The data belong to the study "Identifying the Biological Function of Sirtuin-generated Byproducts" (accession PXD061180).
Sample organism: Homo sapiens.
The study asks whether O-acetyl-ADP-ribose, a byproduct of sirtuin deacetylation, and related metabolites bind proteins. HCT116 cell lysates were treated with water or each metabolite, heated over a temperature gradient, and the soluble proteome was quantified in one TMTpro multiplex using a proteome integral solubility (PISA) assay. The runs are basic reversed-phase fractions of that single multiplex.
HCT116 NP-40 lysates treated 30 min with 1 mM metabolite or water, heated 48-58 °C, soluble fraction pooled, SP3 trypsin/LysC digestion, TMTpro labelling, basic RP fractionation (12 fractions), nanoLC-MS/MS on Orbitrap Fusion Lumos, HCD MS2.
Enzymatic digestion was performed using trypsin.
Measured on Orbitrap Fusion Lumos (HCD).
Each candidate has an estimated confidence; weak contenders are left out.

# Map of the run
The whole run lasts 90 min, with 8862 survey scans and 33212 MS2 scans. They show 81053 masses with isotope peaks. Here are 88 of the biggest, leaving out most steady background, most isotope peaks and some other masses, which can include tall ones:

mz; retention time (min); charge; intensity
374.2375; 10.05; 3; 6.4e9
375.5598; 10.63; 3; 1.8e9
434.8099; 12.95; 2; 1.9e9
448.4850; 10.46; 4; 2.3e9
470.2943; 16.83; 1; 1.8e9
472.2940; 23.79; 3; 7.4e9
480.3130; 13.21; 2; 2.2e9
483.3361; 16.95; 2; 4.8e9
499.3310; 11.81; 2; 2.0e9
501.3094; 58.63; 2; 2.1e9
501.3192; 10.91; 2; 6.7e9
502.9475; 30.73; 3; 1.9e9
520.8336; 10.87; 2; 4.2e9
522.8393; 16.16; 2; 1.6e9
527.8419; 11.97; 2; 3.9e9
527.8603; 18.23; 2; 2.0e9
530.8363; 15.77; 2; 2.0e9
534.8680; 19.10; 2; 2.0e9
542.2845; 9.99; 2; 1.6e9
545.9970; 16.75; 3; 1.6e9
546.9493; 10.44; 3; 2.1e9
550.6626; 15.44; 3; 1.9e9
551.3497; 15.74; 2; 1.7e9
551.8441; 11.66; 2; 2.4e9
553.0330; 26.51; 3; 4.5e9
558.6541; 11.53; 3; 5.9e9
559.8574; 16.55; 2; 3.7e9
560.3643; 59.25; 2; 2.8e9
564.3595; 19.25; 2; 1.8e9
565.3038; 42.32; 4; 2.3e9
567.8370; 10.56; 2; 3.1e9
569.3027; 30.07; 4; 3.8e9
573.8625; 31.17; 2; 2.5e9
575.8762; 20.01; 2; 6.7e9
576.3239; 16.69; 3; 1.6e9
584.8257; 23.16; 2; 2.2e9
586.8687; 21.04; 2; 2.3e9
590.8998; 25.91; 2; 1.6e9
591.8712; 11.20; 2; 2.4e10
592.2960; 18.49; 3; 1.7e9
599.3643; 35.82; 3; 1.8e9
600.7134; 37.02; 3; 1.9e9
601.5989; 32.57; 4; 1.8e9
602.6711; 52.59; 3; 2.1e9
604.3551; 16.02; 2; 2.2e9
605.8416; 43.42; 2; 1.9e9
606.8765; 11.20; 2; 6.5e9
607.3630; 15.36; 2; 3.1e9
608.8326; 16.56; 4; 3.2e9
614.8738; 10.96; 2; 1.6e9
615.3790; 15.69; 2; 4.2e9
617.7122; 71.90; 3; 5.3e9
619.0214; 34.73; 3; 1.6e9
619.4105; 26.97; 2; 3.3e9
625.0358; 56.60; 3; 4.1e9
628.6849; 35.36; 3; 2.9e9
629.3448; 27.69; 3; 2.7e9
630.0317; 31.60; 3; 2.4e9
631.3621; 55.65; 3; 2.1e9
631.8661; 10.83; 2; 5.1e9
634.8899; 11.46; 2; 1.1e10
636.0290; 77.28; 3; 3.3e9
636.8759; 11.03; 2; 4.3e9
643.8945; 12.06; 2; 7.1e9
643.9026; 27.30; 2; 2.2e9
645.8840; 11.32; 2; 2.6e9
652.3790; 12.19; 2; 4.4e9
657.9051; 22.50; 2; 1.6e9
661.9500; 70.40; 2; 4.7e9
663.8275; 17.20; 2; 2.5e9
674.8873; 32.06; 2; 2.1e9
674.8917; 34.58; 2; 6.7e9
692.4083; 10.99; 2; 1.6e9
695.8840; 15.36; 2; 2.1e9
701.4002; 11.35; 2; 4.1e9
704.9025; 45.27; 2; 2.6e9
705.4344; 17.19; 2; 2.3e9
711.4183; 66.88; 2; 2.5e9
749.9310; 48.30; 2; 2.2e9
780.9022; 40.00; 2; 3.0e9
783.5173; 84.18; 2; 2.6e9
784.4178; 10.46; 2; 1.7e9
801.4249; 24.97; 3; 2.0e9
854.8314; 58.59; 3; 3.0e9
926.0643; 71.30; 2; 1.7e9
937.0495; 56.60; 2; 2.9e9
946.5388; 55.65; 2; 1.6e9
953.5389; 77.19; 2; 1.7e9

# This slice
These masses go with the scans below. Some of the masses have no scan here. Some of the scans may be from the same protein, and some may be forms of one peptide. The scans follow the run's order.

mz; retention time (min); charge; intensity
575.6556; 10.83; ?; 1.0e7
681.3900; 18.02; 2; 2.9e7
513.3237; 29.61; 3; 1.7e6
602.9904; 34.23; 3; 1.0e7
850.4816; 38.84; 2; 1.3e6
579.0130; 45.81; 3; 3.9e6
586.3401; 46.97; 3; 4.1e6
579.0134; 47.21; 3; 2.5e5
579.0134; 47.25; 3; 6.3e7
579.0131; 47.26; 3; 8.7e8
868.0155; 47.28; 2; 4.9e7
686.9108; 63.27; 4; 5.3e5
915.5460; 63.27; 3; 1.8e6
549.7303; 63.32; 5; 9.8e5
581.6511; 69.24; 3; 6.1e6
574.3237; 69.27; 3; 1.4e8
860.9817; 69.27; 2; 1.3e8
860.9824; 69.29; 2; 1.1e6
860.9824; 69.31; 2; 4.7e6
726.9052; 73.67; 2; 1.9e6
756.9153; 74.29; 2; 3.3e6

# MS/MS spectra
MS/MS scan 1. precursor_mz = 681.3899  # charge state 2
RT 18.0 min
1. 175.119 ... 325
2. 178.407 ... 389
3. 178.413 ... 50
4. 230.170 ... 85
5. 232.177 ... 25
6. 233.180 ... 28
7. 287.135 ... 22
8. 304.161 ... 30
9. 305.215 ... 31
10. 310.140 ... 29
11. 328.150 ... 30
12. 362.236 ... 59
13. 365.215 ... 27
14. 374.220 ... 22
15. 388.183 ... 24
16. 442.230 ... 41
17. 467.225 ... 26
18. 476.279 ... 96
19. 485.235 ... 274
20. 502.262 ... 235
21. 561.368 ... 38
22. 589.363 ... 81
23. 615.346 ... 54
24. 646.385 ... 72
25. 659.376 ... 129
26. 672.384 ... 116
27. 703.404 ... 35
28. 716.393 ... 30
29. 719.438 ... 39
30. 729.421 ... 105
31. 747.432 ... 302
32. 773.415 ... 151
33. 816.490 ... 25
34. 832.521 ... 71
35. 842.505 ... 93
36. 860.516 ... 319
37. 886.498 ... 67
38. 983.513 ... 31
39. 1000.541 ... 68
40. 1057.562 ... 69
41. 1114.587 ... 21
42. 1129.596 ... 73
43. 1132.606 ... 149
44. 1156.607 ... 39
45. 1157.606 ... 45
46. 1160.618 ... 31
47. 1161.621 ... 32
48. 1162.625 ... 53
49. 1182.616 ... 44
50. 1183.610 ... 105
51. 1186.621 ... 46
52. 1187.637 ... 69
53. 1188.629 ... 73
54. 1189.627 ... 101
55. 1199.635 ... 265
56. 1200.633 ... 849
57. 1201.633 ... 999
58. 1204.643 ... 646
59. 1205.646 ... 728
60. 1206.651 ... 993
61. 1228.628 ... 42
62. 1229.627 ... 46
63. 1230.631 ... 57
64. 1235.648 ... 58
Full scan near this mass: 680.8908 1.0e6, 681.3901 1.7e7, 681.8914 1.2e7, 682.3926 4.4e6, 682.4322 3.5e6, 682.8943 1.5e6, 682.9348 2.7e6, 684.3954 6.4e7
Interpretation: (+304.21)-GNLGTIPTER, 0.99
Protein: Protein prenyltransferase alpha subunit repeat-containing protein 1 (PTAR1, Q7Z6K3)
What each peak is: y1 (175.119); y2-NH3 (287.135); y2 (304.161); tag ion (305.215); int(PTE-H2O) (310.140); int(PTE) (328.150); b1 (362.236); y3-NH3 (388.183); b2 (476.279); y4-NH3 (485.235); y4 (502.262); a3 (561.368); b3 (589.363); y5 (615.346); b4 (646.385); precursor-H2O++ (672.384); y6 (716.393); a5 (719.438); b5-H2O (729.421); b5 (747.432); y7 (773.415); a6 (832.521); b6-H2O (842.505); b6 (860.516); y8 (886.498); y9-NH3 (983.513); y9 (1000.541)

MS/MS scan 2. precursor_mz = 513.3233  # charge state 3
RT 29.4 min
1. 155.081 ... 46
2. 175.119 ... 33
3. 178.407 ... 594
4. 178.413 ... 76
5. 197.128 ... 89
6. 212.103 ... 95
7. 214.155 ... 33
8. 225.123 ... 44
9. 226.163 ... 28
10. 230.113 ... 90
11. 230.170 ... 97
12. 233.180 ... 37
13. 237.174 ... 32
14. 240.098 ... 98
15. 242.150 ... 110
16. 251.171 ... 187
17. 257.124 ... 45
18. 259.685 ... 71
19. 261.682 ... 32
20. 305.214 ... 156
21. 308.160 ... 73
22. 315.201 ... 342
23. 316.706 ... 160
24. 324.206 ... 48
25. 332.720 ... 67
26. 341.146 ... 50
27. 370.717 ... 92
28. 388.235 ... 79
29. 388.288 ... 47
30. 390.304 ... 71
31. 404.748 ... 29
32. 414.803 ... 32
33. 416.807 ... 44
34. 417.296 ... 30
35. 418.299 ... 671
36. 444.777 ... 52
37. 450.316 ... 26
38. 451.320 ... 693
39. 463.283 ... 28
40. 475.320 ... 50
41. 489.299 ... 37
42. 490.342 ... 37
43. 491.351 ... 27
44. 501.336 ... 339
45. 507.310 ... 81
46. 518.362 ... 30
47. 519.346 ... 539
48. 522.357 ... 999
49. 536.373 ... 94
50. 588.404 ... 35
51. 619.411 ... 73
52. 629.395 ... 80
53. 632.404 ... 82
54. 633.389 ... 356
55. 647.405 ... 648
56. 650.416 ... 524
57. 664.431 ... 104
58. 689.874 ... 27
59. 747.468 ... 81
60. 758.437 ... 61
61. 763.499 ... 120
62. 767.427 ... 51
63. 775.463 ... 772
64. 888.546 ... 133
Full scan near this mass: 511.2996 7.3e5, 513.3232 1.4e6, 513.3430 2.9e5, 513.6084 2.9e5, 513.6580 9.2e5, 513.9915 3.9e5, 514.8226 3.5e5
Interpretation: (+304.21)-LTQQLQAK(+304.21), 0.99
Protein: Prefoldin subunit 2 (PFDN2, Q9UHV9)
What each peak is: int(TQ-H2O) (212.103); int(QL-CO) (214.155); y1++ (226.163); int(TQ) (230.113); int(QL) (242.150); int(QQ) (257.124); y2++ (261.682); tag ion (305.214); a1 (390.304); b1 (418.299); y1 (451.320); a2 (491.351); b2-H2O (501.336); b2 (519.346); y2 (522.357); a3 (619.411); b3-H2O (629.395); y3-H2O (632.404); y3-NH3 (633.389); b3 (647.405); y3 (650.416); a4 (747.468); b4-NH3 (758.437); y4 (763.499); b4 (775.463); b5 (888.546)

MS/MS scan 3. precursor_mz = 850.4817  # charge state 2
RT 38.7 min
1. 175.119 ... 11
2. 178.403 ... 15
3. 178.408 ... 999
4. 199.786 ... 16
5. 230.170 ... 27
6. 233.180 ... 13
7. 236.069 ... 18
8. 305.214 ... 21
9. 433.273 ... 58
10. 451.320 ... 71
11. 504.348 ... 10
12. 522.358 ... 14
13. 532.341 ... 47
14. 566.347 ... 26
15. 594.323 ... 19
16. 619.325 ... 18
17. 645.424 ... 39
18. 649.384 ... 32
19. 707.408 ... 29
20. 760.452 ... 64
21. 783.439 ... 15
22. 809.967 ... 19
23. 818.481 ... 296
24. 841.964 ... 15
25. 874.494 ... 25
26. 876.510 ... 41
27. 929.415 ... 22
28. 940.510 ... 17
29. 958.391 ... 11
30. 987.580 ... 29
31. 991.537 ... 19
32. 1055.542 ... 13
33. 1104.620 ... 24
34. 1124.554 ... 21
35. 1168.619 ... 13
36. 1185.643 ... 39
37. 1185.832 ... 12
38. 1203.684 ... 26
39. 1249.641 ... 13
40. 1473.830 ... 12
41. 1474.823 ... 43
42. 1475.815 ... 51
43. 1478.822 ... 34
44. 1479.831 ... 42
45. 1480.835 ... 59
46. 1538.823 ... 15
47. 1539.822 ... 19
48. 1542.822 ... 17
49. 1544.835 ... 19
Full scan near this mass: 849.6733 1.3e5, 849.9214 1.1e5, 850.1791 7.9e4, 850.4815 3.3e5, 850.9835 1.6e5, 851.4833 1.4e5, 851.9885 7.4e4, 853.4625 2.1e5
Interpretation: (+304.21)-QVLDNLM(+15.99)DK(+304.21), 0.99
Protein: Ras-associated and pleckstrin homology domains-containing protein 1 (RAPH1, Q70E73)
What each peak is: tag ion (305.214); b1 (433.273); y1 (451.320); a2 (504.348); b2 (532.341); y2 (566.347); b3 (645.424); y3-CH4SO (649.384); b4 (760.452); precursor-CH4SO++ (818.481); precursor-NH3++ (841.964); b5 (874.494); y5-CH4SO (876.510); y5 (940.510); b6 (987.580); y6-CH4SO (991.537); y6 (1055.542); y7-CH4SO (1104.620); y7 (1168.619); b8-CH4SO (1185.643); y8-CH4SO (1203.684); b8 (1249.641)

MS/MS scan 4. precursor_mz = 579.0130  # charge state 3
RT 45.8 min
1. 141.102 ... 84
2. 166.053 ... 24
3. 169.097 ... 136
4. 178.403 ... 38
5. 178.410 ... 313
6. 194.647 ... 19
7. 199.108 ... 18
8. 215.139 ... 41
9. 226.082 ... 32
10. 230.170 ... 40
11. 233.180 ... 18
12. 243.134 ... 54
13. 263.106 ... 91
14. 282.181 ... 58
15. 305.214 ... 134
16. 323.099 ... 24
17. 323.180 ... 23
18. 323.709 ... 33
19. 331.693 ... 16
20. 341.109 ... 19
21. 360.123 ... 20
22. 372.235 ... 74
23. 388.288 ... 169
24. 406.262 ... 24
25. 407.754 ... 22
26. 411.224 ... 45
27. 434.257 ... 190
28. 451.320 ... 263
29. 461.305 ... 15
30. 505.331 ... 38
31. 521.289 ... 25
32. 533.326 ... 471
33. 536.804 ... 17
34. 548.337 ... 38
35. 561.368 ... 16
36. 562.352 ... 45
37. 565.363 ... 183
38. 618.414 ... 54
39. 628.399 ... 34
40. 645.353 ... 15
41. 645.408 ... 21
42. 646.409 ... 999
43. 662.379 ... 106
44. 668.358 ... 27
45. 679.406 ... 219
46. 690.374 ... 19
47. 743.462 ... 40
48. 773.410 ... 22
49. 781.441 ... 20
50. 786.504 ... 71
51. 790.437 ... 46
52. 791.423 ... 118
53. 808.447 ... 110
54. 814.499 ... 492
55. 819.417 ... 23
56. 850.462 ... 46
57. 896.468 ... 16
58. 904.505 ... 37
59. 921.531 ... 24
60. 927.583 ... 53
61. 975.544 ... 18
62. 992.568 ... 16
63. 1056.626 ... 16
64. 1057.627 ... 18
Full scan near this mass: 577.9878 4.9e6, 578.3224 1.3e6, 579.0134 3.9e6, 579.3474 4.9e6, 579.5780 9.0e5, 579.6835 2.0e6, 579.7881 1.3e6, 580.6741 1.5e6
Interpretation: (+304.21)-EVLPALENNK(+304.21), 0.99
Protein: Prefoldin subunit 2 (PFDN2, Q9UHV9)
What each peak is: int(PA-CO) (141.102); int(PA) (169.097); int(LE-CO) (215.139); int(LE) (243.134); int(LPA) (282.181); tag ion (305.214); y3-NH3++ (331.693); a1 (406.262); int(PALE) (411.224); b1 (434.257); y1 (451.320); a2 (505.331); b2 (533.326); y7-NH3++ (536.804); y2-NH3 (548.337); y2 (565.363); a3 (618.414); b3-H2O (628.399); b3 (646.409); y3-NH3 (662.379); y3 (679.406); b4 (743.462); a5 (786.504); y4-H2O (790.437); y4-NH3 (791.423); y4 (808.447); b5 (814.499); y5-NH3 (904.505); y5 (921.531); b6 (927.583); y6-NH3 (975.544); y6 (992.568); b7 (1056.626); b7 iso1 (1057.627)

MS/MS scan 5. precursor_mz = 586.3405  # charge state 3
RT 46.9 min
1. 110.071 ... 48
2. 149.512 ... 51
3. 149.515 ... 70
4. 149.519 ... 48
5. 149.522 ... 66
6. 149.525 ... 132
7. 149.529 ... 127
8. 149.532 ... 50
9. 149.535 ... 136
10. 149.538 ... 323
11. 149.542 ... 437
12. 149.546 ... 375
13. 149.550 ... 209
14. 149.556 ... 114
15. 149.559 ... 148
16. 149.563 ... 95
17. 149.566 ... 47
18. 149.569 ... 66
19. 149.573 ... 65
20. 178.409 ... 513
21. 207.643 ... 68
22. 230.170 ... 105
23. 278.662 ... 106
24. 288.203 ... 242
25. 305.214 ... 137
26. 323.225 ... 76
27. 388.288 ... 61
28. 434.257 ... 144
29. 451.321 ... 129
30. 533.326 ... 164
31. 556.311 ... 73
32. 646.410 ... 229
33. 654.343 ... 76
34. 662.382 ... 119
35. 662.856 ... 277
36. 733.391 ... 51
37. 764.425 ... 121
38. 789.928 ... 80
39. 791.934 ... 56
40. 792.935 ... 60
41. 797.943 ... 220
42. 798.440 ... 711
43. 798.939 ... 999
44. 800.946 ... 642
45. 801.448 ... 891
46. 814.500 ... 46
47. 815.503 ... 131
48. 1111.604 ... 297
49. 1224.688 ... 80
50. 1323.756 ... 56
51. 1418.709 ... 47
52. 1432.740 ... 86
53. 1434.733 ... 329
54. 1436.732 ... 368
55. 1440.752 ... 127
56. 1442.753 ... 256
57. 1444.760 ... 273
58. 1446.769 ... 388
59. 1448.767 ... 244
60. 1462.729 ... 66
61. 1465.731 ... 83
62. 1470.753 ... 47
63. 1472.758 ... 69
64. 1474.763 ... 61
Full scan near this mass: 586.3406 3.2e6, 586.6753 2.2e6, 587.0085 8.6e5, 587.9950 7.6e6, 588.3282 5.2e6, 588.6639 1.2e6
Interpretation: (+304.21)-EVLPALENNK(+304.21), carrying a sodium ion in place of a proton (+21.982 Da) at an undetermined site, 0.40
Protein: Prefoldin subunit 2 (PFDN2, Q9UHV9), if the peptide is right
What each peak is: tag ion (305.214); b1 (434.257); y1 (451.321); b2 (533.326); y7++ (556.311); b3 (646.410); y9++ (662.382); b5 (814.500); y7 (1111.604); y8 (1224.688); y9 (1323.756)

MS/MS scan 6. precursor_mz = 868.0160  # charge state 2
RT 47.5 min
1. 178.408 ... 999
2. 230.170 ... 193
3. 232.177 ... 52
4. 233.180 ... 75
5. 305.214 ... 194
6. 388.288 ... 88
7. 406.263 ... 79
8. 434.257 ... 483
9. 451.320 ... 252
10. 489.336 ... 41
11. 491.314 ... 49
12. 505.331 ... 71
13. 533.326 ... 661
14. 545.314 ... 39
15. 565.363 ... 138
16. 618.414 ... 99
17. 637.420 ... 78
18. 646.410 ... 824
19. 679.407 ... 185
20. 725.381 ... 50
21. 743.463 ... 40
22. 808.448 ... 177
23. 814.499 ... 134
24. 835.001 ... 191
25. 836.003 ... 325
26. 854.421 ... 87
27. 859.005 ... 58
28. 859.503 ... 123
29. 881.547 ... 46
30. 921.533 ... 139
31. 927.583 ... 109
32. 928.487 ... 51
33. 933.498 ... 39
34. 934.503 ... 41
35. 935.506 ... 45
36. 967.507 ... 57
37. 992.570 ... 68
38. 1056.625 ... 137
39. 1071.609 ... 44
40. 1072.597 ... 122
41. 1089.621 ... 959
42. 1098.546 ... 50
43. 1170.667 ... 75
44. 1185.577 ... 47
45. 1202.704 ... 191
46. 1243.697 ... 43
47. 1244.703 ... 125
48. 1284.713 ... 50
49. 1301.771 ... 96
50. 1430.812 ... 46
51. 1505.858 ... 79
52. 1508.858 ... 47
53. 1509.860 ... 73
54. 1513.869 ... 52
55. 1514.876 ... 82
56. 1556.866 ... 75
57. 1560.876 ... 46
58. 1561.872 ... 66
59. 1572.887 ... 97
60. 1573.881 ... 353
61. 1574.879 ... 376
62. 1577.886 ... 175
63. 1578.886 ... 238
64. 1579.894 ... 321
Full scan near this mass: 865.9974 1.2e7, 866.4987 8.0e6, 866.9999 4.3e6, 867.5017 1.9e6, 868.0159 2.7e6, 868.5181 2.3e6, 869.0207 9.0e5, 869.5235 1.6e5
The same neutral mass as scan 4, at another charge, but 2 min later. Recurring here: scan 4's b6, b7, y1, y2, y3, y4, y5 and y6.
Interpretation: (+304.21)-EVLPALENNK(+304.21), 0.99
Protein: Prefoldin subunit 2 (PFDN2, Q9UHV9)
What each peak is: tag ion (305.214); a1 (406.263); b1 (434.257); y1 (451.320); a2 (505.331); b2 (533.326); y7++ (545.314); y2 (565.363); a3 (618.414); b3 (646.410); y3 (679.407); b4 (743.463); y4 (808.448); b5 (814.499); precursor-H2O++ (859.005); precursor-NH3++ (859.503); y5 (921.533); b6 (927.583); y6 (992.570); b7 (1056.625); y7-H2O (1071.609); y7-NH3 (1072.597); y7 (1089.621); b8 (1170.667); y8 (1202.704); b9 (1284.713); y9 (1301.771)

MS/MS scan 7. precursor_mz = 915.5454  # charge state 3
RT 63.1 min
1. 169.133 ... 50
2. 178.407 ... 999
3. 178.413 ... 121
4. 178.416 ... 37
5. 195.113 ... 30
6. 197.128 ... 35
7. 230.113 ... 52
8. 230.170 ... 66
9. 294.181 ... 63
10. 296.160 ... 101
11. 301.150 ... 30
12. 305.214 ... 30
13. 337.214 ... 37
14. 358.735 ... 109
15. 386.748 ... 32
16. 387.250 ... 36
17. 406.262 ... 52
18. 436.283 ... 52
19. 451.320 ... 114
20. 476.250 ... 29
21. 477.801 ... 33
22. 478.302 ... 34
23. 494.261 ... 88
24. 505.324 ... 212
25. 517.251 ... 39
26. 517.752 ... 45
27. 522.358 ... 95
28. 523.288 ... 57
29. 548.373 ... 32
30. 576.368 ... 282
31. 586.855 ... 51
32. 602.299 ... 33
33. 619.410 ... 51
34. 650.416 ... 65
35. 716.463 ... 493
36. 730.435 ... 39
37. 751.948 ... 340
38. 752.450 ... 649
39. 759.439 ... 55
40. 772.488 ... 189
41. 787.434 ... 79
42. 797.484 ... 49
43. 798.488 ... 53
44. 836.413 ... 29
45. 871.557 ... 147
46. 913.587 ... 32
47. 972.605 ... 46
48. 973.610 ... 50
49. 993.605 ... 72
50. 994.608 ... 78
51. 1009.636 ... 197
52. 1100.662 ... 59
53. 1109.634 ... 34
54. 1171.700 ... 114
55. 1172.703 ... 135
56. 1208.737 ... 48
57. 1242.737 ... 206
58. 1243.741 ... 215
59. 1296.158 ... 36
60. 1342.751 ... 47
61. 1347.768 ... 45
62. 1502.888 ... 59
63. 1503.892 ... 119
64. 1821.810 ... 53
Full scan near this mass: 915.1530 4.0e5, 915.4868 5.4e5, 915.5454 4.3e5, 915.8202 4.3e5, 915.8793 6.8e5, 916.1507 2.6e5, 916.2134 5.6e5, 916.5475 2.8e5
Interpretation: (+304.21)-TVAPVVTQAAPPTPTPPVPPAK(+304.21), 0.99
Protein: Ras-associated and pleckstrin homology domains-containing protein 1 (RAPH1, Q70E73)
What each peak is: int(PV-CO) (169.133); int(PP) (195.113); int(PV) (197.128); int(TQ) (230.113); int(PPV) (294.181); int(PPT) (296.160); int(TQA) (301.150); tag ion (305.214); y4++ (358.735); b1 (406.262); y1 (451.320); int(PPTPT) (494.261); y2 (522.358); a3 (548.373); b3 (576.368); y3 (619.410); y4 (716.463); y12++ (751.948); b5 (772.488); b6 (871.557); b7 (972.605); b7 iso1 (973.610); y7 (1009.636); b8 (1100.662); b9 (1171.700); b9 iso1 (1172.703); b10 (1242.737); b10 iso1 (1243.741); y12 (1502.888)

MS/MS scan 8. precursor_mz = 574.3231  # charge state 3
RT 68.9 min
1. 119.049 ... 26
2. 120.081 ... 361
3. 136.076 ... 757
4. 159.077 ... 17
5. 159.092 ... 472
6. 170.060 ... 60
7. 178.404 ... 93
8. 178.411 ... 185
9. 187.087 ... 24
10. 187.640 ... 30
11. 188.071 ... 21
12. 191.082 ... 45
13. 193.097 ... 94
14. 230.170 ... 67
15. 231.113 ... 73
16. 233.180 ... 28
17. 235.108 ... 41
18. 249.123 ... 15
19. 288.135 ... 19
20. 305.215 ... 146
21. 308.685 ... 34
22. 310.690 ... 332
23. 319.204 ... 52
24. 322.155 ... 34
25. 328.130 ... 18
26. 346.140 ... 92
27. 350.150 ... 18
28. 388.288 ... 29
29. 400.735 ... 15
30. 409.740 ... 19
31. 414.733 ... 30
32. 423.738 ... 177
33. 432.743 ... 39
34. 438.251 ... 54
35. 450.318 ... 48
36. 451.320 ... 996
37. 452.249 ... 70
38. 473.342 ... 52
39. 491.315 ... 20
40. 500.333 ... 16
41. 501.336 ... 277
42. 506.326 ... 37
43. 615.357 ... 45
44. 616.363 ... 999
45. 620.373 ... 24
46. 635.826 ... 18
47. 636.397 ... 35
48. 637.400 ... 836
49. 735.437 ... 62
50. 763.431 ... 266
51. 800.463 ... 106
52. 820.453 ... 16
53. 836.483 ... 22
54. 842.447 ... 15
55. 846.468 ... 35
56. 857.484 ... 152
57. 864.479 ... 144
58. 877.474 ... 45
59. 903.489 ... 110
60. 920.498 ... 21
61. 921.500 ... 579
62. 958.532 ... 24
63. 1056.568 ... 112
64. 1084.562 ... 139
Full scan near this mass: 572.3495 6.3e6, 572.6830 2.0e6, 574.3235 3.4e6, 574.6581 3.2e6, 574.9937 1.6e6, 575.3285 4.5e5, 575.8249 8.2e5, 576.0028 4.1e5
Interpretation: (+304.21)-PVDFTGYWK(+304.21), 0.99
Protein: Retinol-binding protein 1 (RBP1, P09455)
What each peak is: Imm-F (120.081); Imm-Y (136.076); int(TG) (159.077); Imm-W (159.092); int(FT-H2O) (231.113); int(FT) (249.123); tag ion (305.215); y2-NH3++ (310.690); y2++ (319.204); int(YW-CO) (322.155); int(YW) (350.150); y3++ (400.735); y1 (451.320); a2 (473.342); b2 (501.336); b3 (616.363); y2-NH3 (620.373); y2 (637.400); a4 (735.437); b4 (763.431); y3 (800.463); a5 (836.483); b5-H2O (846.468); y4 (857.484); b5 (864.479); b6-H2O (903.489); b6 (921.500); y5 (958.532); a7 (1056.568); b7 (1084.562)

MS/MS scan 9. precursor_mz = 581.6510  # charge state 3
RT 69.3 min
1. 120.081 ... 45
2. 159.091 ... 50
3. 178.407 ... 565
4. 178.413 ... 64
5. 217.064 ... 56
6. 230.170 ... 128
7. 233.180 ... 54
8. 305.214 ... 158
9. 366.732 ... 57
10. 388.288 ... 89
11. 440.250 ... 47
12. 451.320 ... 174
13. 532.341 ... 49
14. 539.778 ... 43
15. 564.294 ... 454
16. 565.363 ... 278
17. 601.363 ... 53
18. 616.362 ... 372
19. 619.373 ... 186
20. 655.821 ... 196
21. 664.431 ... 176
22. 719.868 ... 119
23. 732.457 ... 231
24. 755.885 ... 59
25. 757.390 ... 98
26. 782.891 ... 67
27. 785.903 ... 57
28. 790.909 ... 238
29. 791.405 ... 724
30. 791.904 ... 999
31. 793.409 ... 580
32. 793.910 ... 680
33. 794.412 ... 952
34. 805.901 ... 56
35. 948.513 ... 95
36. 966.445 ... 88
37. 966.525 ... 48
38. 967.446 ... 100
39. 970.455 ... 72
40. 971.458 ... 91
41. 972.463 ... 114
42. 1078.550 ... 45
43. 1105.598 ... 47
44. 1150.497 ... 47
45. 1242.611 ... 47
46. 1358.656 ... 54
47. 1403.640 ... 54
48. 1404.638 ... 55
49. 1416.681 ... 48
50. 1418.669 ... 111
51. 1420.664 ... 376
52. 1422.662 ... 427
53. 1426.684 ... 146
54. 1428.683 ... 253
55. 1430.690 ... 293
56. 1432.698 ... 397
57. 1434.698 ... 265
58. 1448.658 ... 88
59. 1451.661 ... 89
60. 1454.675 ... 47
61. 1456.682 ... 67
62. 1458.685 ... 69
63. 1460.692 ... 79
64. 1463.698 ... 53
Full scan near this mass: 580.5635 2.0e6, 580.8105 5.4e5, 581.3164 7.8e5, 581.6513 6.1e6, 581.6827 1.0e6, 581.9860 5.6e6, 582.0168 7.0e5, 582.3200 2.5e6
Interpretation: (+304.21)-PVDFTGYWK(+304.21) with a sodium ion in place of a proton (+21.982 Da); the site is not settled, 0.30
Protein: Retinol-binding protein 1 (RBP1, P09455), if the peptide is right
What each peak is: Imm-F (120.081); Imm-W (159.091); tag ion (305.214); y1 (451.320); y6 (1105.598); y7 (1242.611)

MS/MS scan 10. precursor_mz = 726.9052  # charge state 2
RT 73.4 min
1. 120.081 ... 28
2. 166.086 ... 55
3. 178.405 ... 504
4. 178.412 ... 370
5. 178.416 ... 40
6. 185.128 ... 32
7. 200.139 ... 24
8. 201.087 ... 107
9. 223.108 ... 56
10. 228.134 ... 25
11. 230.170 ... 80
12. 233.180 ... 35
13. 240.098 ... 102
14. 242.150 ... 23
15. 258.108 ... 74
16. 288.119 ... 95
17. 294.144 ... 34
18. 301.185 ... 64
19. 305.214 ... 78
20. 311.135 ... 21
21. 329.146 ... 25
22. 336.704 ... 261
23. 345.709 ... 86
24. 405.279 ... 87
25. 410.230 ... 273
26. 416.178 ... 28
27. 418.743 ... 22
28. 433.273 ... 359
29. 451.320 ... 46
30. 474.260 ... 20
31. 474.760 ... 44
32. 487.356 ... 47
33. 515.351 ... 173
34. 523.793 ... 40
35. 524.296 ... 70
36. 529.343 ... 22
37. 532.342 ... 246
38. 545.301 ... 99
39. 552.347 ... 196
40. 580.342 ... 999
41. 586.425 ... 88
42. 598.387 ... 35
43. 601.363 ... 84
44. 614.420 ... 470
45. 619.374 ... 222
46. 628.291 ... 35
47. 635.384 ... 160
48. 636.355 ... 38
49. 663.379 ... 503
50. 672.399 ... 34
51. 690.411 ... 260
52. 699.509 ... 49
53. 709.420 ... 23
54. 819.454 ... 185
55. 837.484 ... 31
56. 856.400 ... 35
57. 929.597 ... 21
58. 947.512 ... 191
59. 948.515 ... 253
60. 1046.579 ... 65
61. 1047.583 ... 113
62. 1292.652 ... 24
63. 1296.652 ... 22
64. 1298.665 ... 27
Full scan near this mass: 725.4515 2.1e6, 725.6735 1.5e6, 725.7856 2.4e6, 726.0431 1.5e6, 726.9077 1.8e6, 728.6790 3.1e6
Interpretation: (+304.21)-GAVSAEQVIAGF, 0.99
Protein: Prefoldin subunit 2 (PFDN2, Q9UHV9)
What each peak is: Imm-F (120.081); y1 (166.086); y2 (223.108); int(IAG) (242.150); int(SAE) (288.119); y3 (294.144); tag ion (305.214); int(AEQ-H2O) (311.135); int(AEQ) (329.146); a2 (405.279); int(SAEQ) (416.178); b2 (433.273); b3 (532.342); b4-H2O (601.363); b4 (619.374); b5-H2O (672.399); b5 (690.411); b6 (819.454); b7 (947.512); b8 (1046.579)

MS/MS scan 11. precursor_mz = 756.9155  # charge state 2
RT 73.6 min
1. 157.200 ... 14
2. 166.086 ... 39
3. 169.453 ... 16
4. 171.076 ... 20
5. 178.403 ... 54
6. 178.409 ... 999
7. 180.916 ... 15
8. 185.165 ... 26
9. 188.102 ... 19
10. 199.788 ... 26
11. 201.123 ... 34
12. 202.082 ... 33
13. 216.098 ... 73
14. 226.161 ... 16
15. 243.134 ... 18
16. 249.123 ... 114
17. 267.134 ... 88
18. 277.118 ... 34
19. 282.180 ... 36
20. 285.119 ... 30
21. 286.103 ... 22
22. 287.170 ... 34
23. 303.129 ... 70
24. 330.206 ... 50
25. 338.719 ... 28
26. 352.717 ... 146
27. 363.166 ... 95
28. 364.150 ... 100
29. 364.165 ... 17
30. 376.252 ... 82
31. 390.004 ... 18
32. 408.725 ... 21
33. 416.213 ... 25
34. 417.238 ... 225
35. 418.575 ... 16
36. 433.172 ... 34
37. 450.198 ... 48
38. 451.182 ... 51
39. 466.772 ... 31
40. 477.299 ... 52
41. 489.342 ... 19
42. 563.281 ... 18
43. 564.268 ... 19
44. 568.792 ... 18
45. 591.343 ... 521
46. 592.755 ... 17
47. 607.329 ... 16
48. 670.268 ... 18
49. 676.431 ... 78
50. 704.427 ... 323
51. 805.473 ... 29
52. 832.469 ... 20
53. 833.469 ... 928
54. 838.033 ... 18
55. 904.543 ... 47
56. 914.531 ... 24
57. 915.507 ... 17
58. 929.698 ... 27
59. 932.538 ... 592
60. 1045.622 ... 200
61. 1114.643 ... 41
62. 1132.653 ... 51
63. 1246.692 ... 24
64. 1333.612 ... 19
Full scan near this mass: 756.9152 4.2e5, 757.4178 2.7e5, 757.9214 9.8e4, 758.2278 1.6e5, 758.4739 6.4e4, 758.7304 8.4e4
Interpretation: (+304.21)-ATNIEVLSNTF, 0.99
Protein: Cold shock domain-containing protein E1 (CSDE1, O75534)
What each peak is: y1 (166.086); int(TN-CO) (188.102); int(LS) (201.123); int(SN) (202.082); int(TN) (216.098); int(IE) (243.134); y2-H2O (249.123); y2 (267.134); int(SNT-H2O) (285.119); int(SNT) (303.129); y3-H2O (363.166); y3-NH3 (364.150); b1 (376.252); int(LSNT) (416.213); y4-H2O (450.198); y4-NH3 (451.182); b2 (477.299); y5-H2O (563.281); y5-NH3 (564.268); b3 (591.343); a4 (676.431); b4 (704.427); a5 (805.473); b5 (833.469); a6 (904.543); b6-H2O (914.531); b6-NH3 (915.507); b6 (932.538); b7 (1045.622); b8-H2O (1114.643); b8 (1132.653); b9 (1246.692)

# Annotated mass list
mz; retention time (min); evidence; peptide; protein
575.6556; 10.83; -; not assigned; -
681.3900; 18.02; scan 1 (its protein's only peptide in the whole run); (+304.21)-GNLGTIPTER; PTAR1 (rests on one peptide)
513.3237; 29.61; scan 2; (+304.21)-LTQQLQAK(+304.21); PFDN2
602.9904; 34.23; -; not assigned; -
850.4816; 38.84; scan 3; (+304.21)-QVLDNLM(+15.99)DK(+304.21); RAPH1
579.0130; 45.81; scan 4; (+304.21)-EVLPALENNK(+304.21); PFDN2
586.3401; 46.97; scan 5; (+304.21)-EVLPALENNK(+304.21) with a sodium ion in place of a proton (+21.982 Da); the site is not settled (only a guess); PFDN2, if the peptide is right
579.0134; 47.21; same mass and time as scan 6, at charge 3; (+304.21)-EVLPALENNK(+304.21); PFDN2
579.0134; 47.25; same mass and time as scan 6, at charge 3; (+304.21)-EVLPALENNK(+304.21); PFDN2
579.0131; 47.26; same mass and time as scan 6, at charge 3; (+304.21)-EVLPALENNK(+304.21); PFDN2
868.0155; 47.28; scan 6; (+304.21)-EVLPALENNK(+304.21); PFDN2
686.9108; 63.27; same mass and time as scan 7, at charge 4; (+304.21)-TVAPVVTQAAPPTPTPPVPPAK(+304.21); RAPH1
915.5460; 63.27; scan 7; (+304.21)-TVAPVVTQAAPPTPTPPVPPAK(+304.21); RAPH1
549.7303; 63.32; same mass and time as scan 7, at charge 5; (+304.21)-TVAPVVTQAAPPTPTPPVPPAK(+304.21); RAPH1
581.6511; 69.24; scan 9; (+304.21)-PVDFTGYWK(+304.21) plus a sodium ion in place of a proton (+21.982 Da), site not determined (only a guess); RBP1, if the peptide is right
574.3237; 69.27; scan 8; (+304.21)-PVDFTGYWK(+304.21); RBP1
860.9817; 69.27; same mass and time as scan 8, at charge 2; (+304.21)-PVDFTGYWK(+304.21); RBP1
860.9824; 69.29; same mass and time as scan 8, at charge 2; (+304.21)-PVDFTGYWK(+304.21); RBP1
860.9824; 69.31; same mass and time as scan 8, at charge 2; (+304.21)-PVDFTGYWK(+304.21); RBP1
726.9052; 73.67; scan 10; (+304.21)-GAVSAEQVIAGF; PFDN2
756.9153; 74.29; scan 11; (+304.21)-ATNIEVLSNTF; CSDE1

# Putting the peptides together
- Scans 2, 4, 6 and 10: 3 peptides of Prefoldin subunit 2 (PFDN2, Q9UHV9). These scans cover residues 19-30, 85-94 and 104-111 of its 154 residues. Scan 5 may belong here too.
- Scans 3 and 7: 2 peptides of Ras-associated and pleckstrin homology domains-containing protein 1 (RAPH1, Q70E73). These scans cover residues 295-303 and 793-814 of its 1250 residues.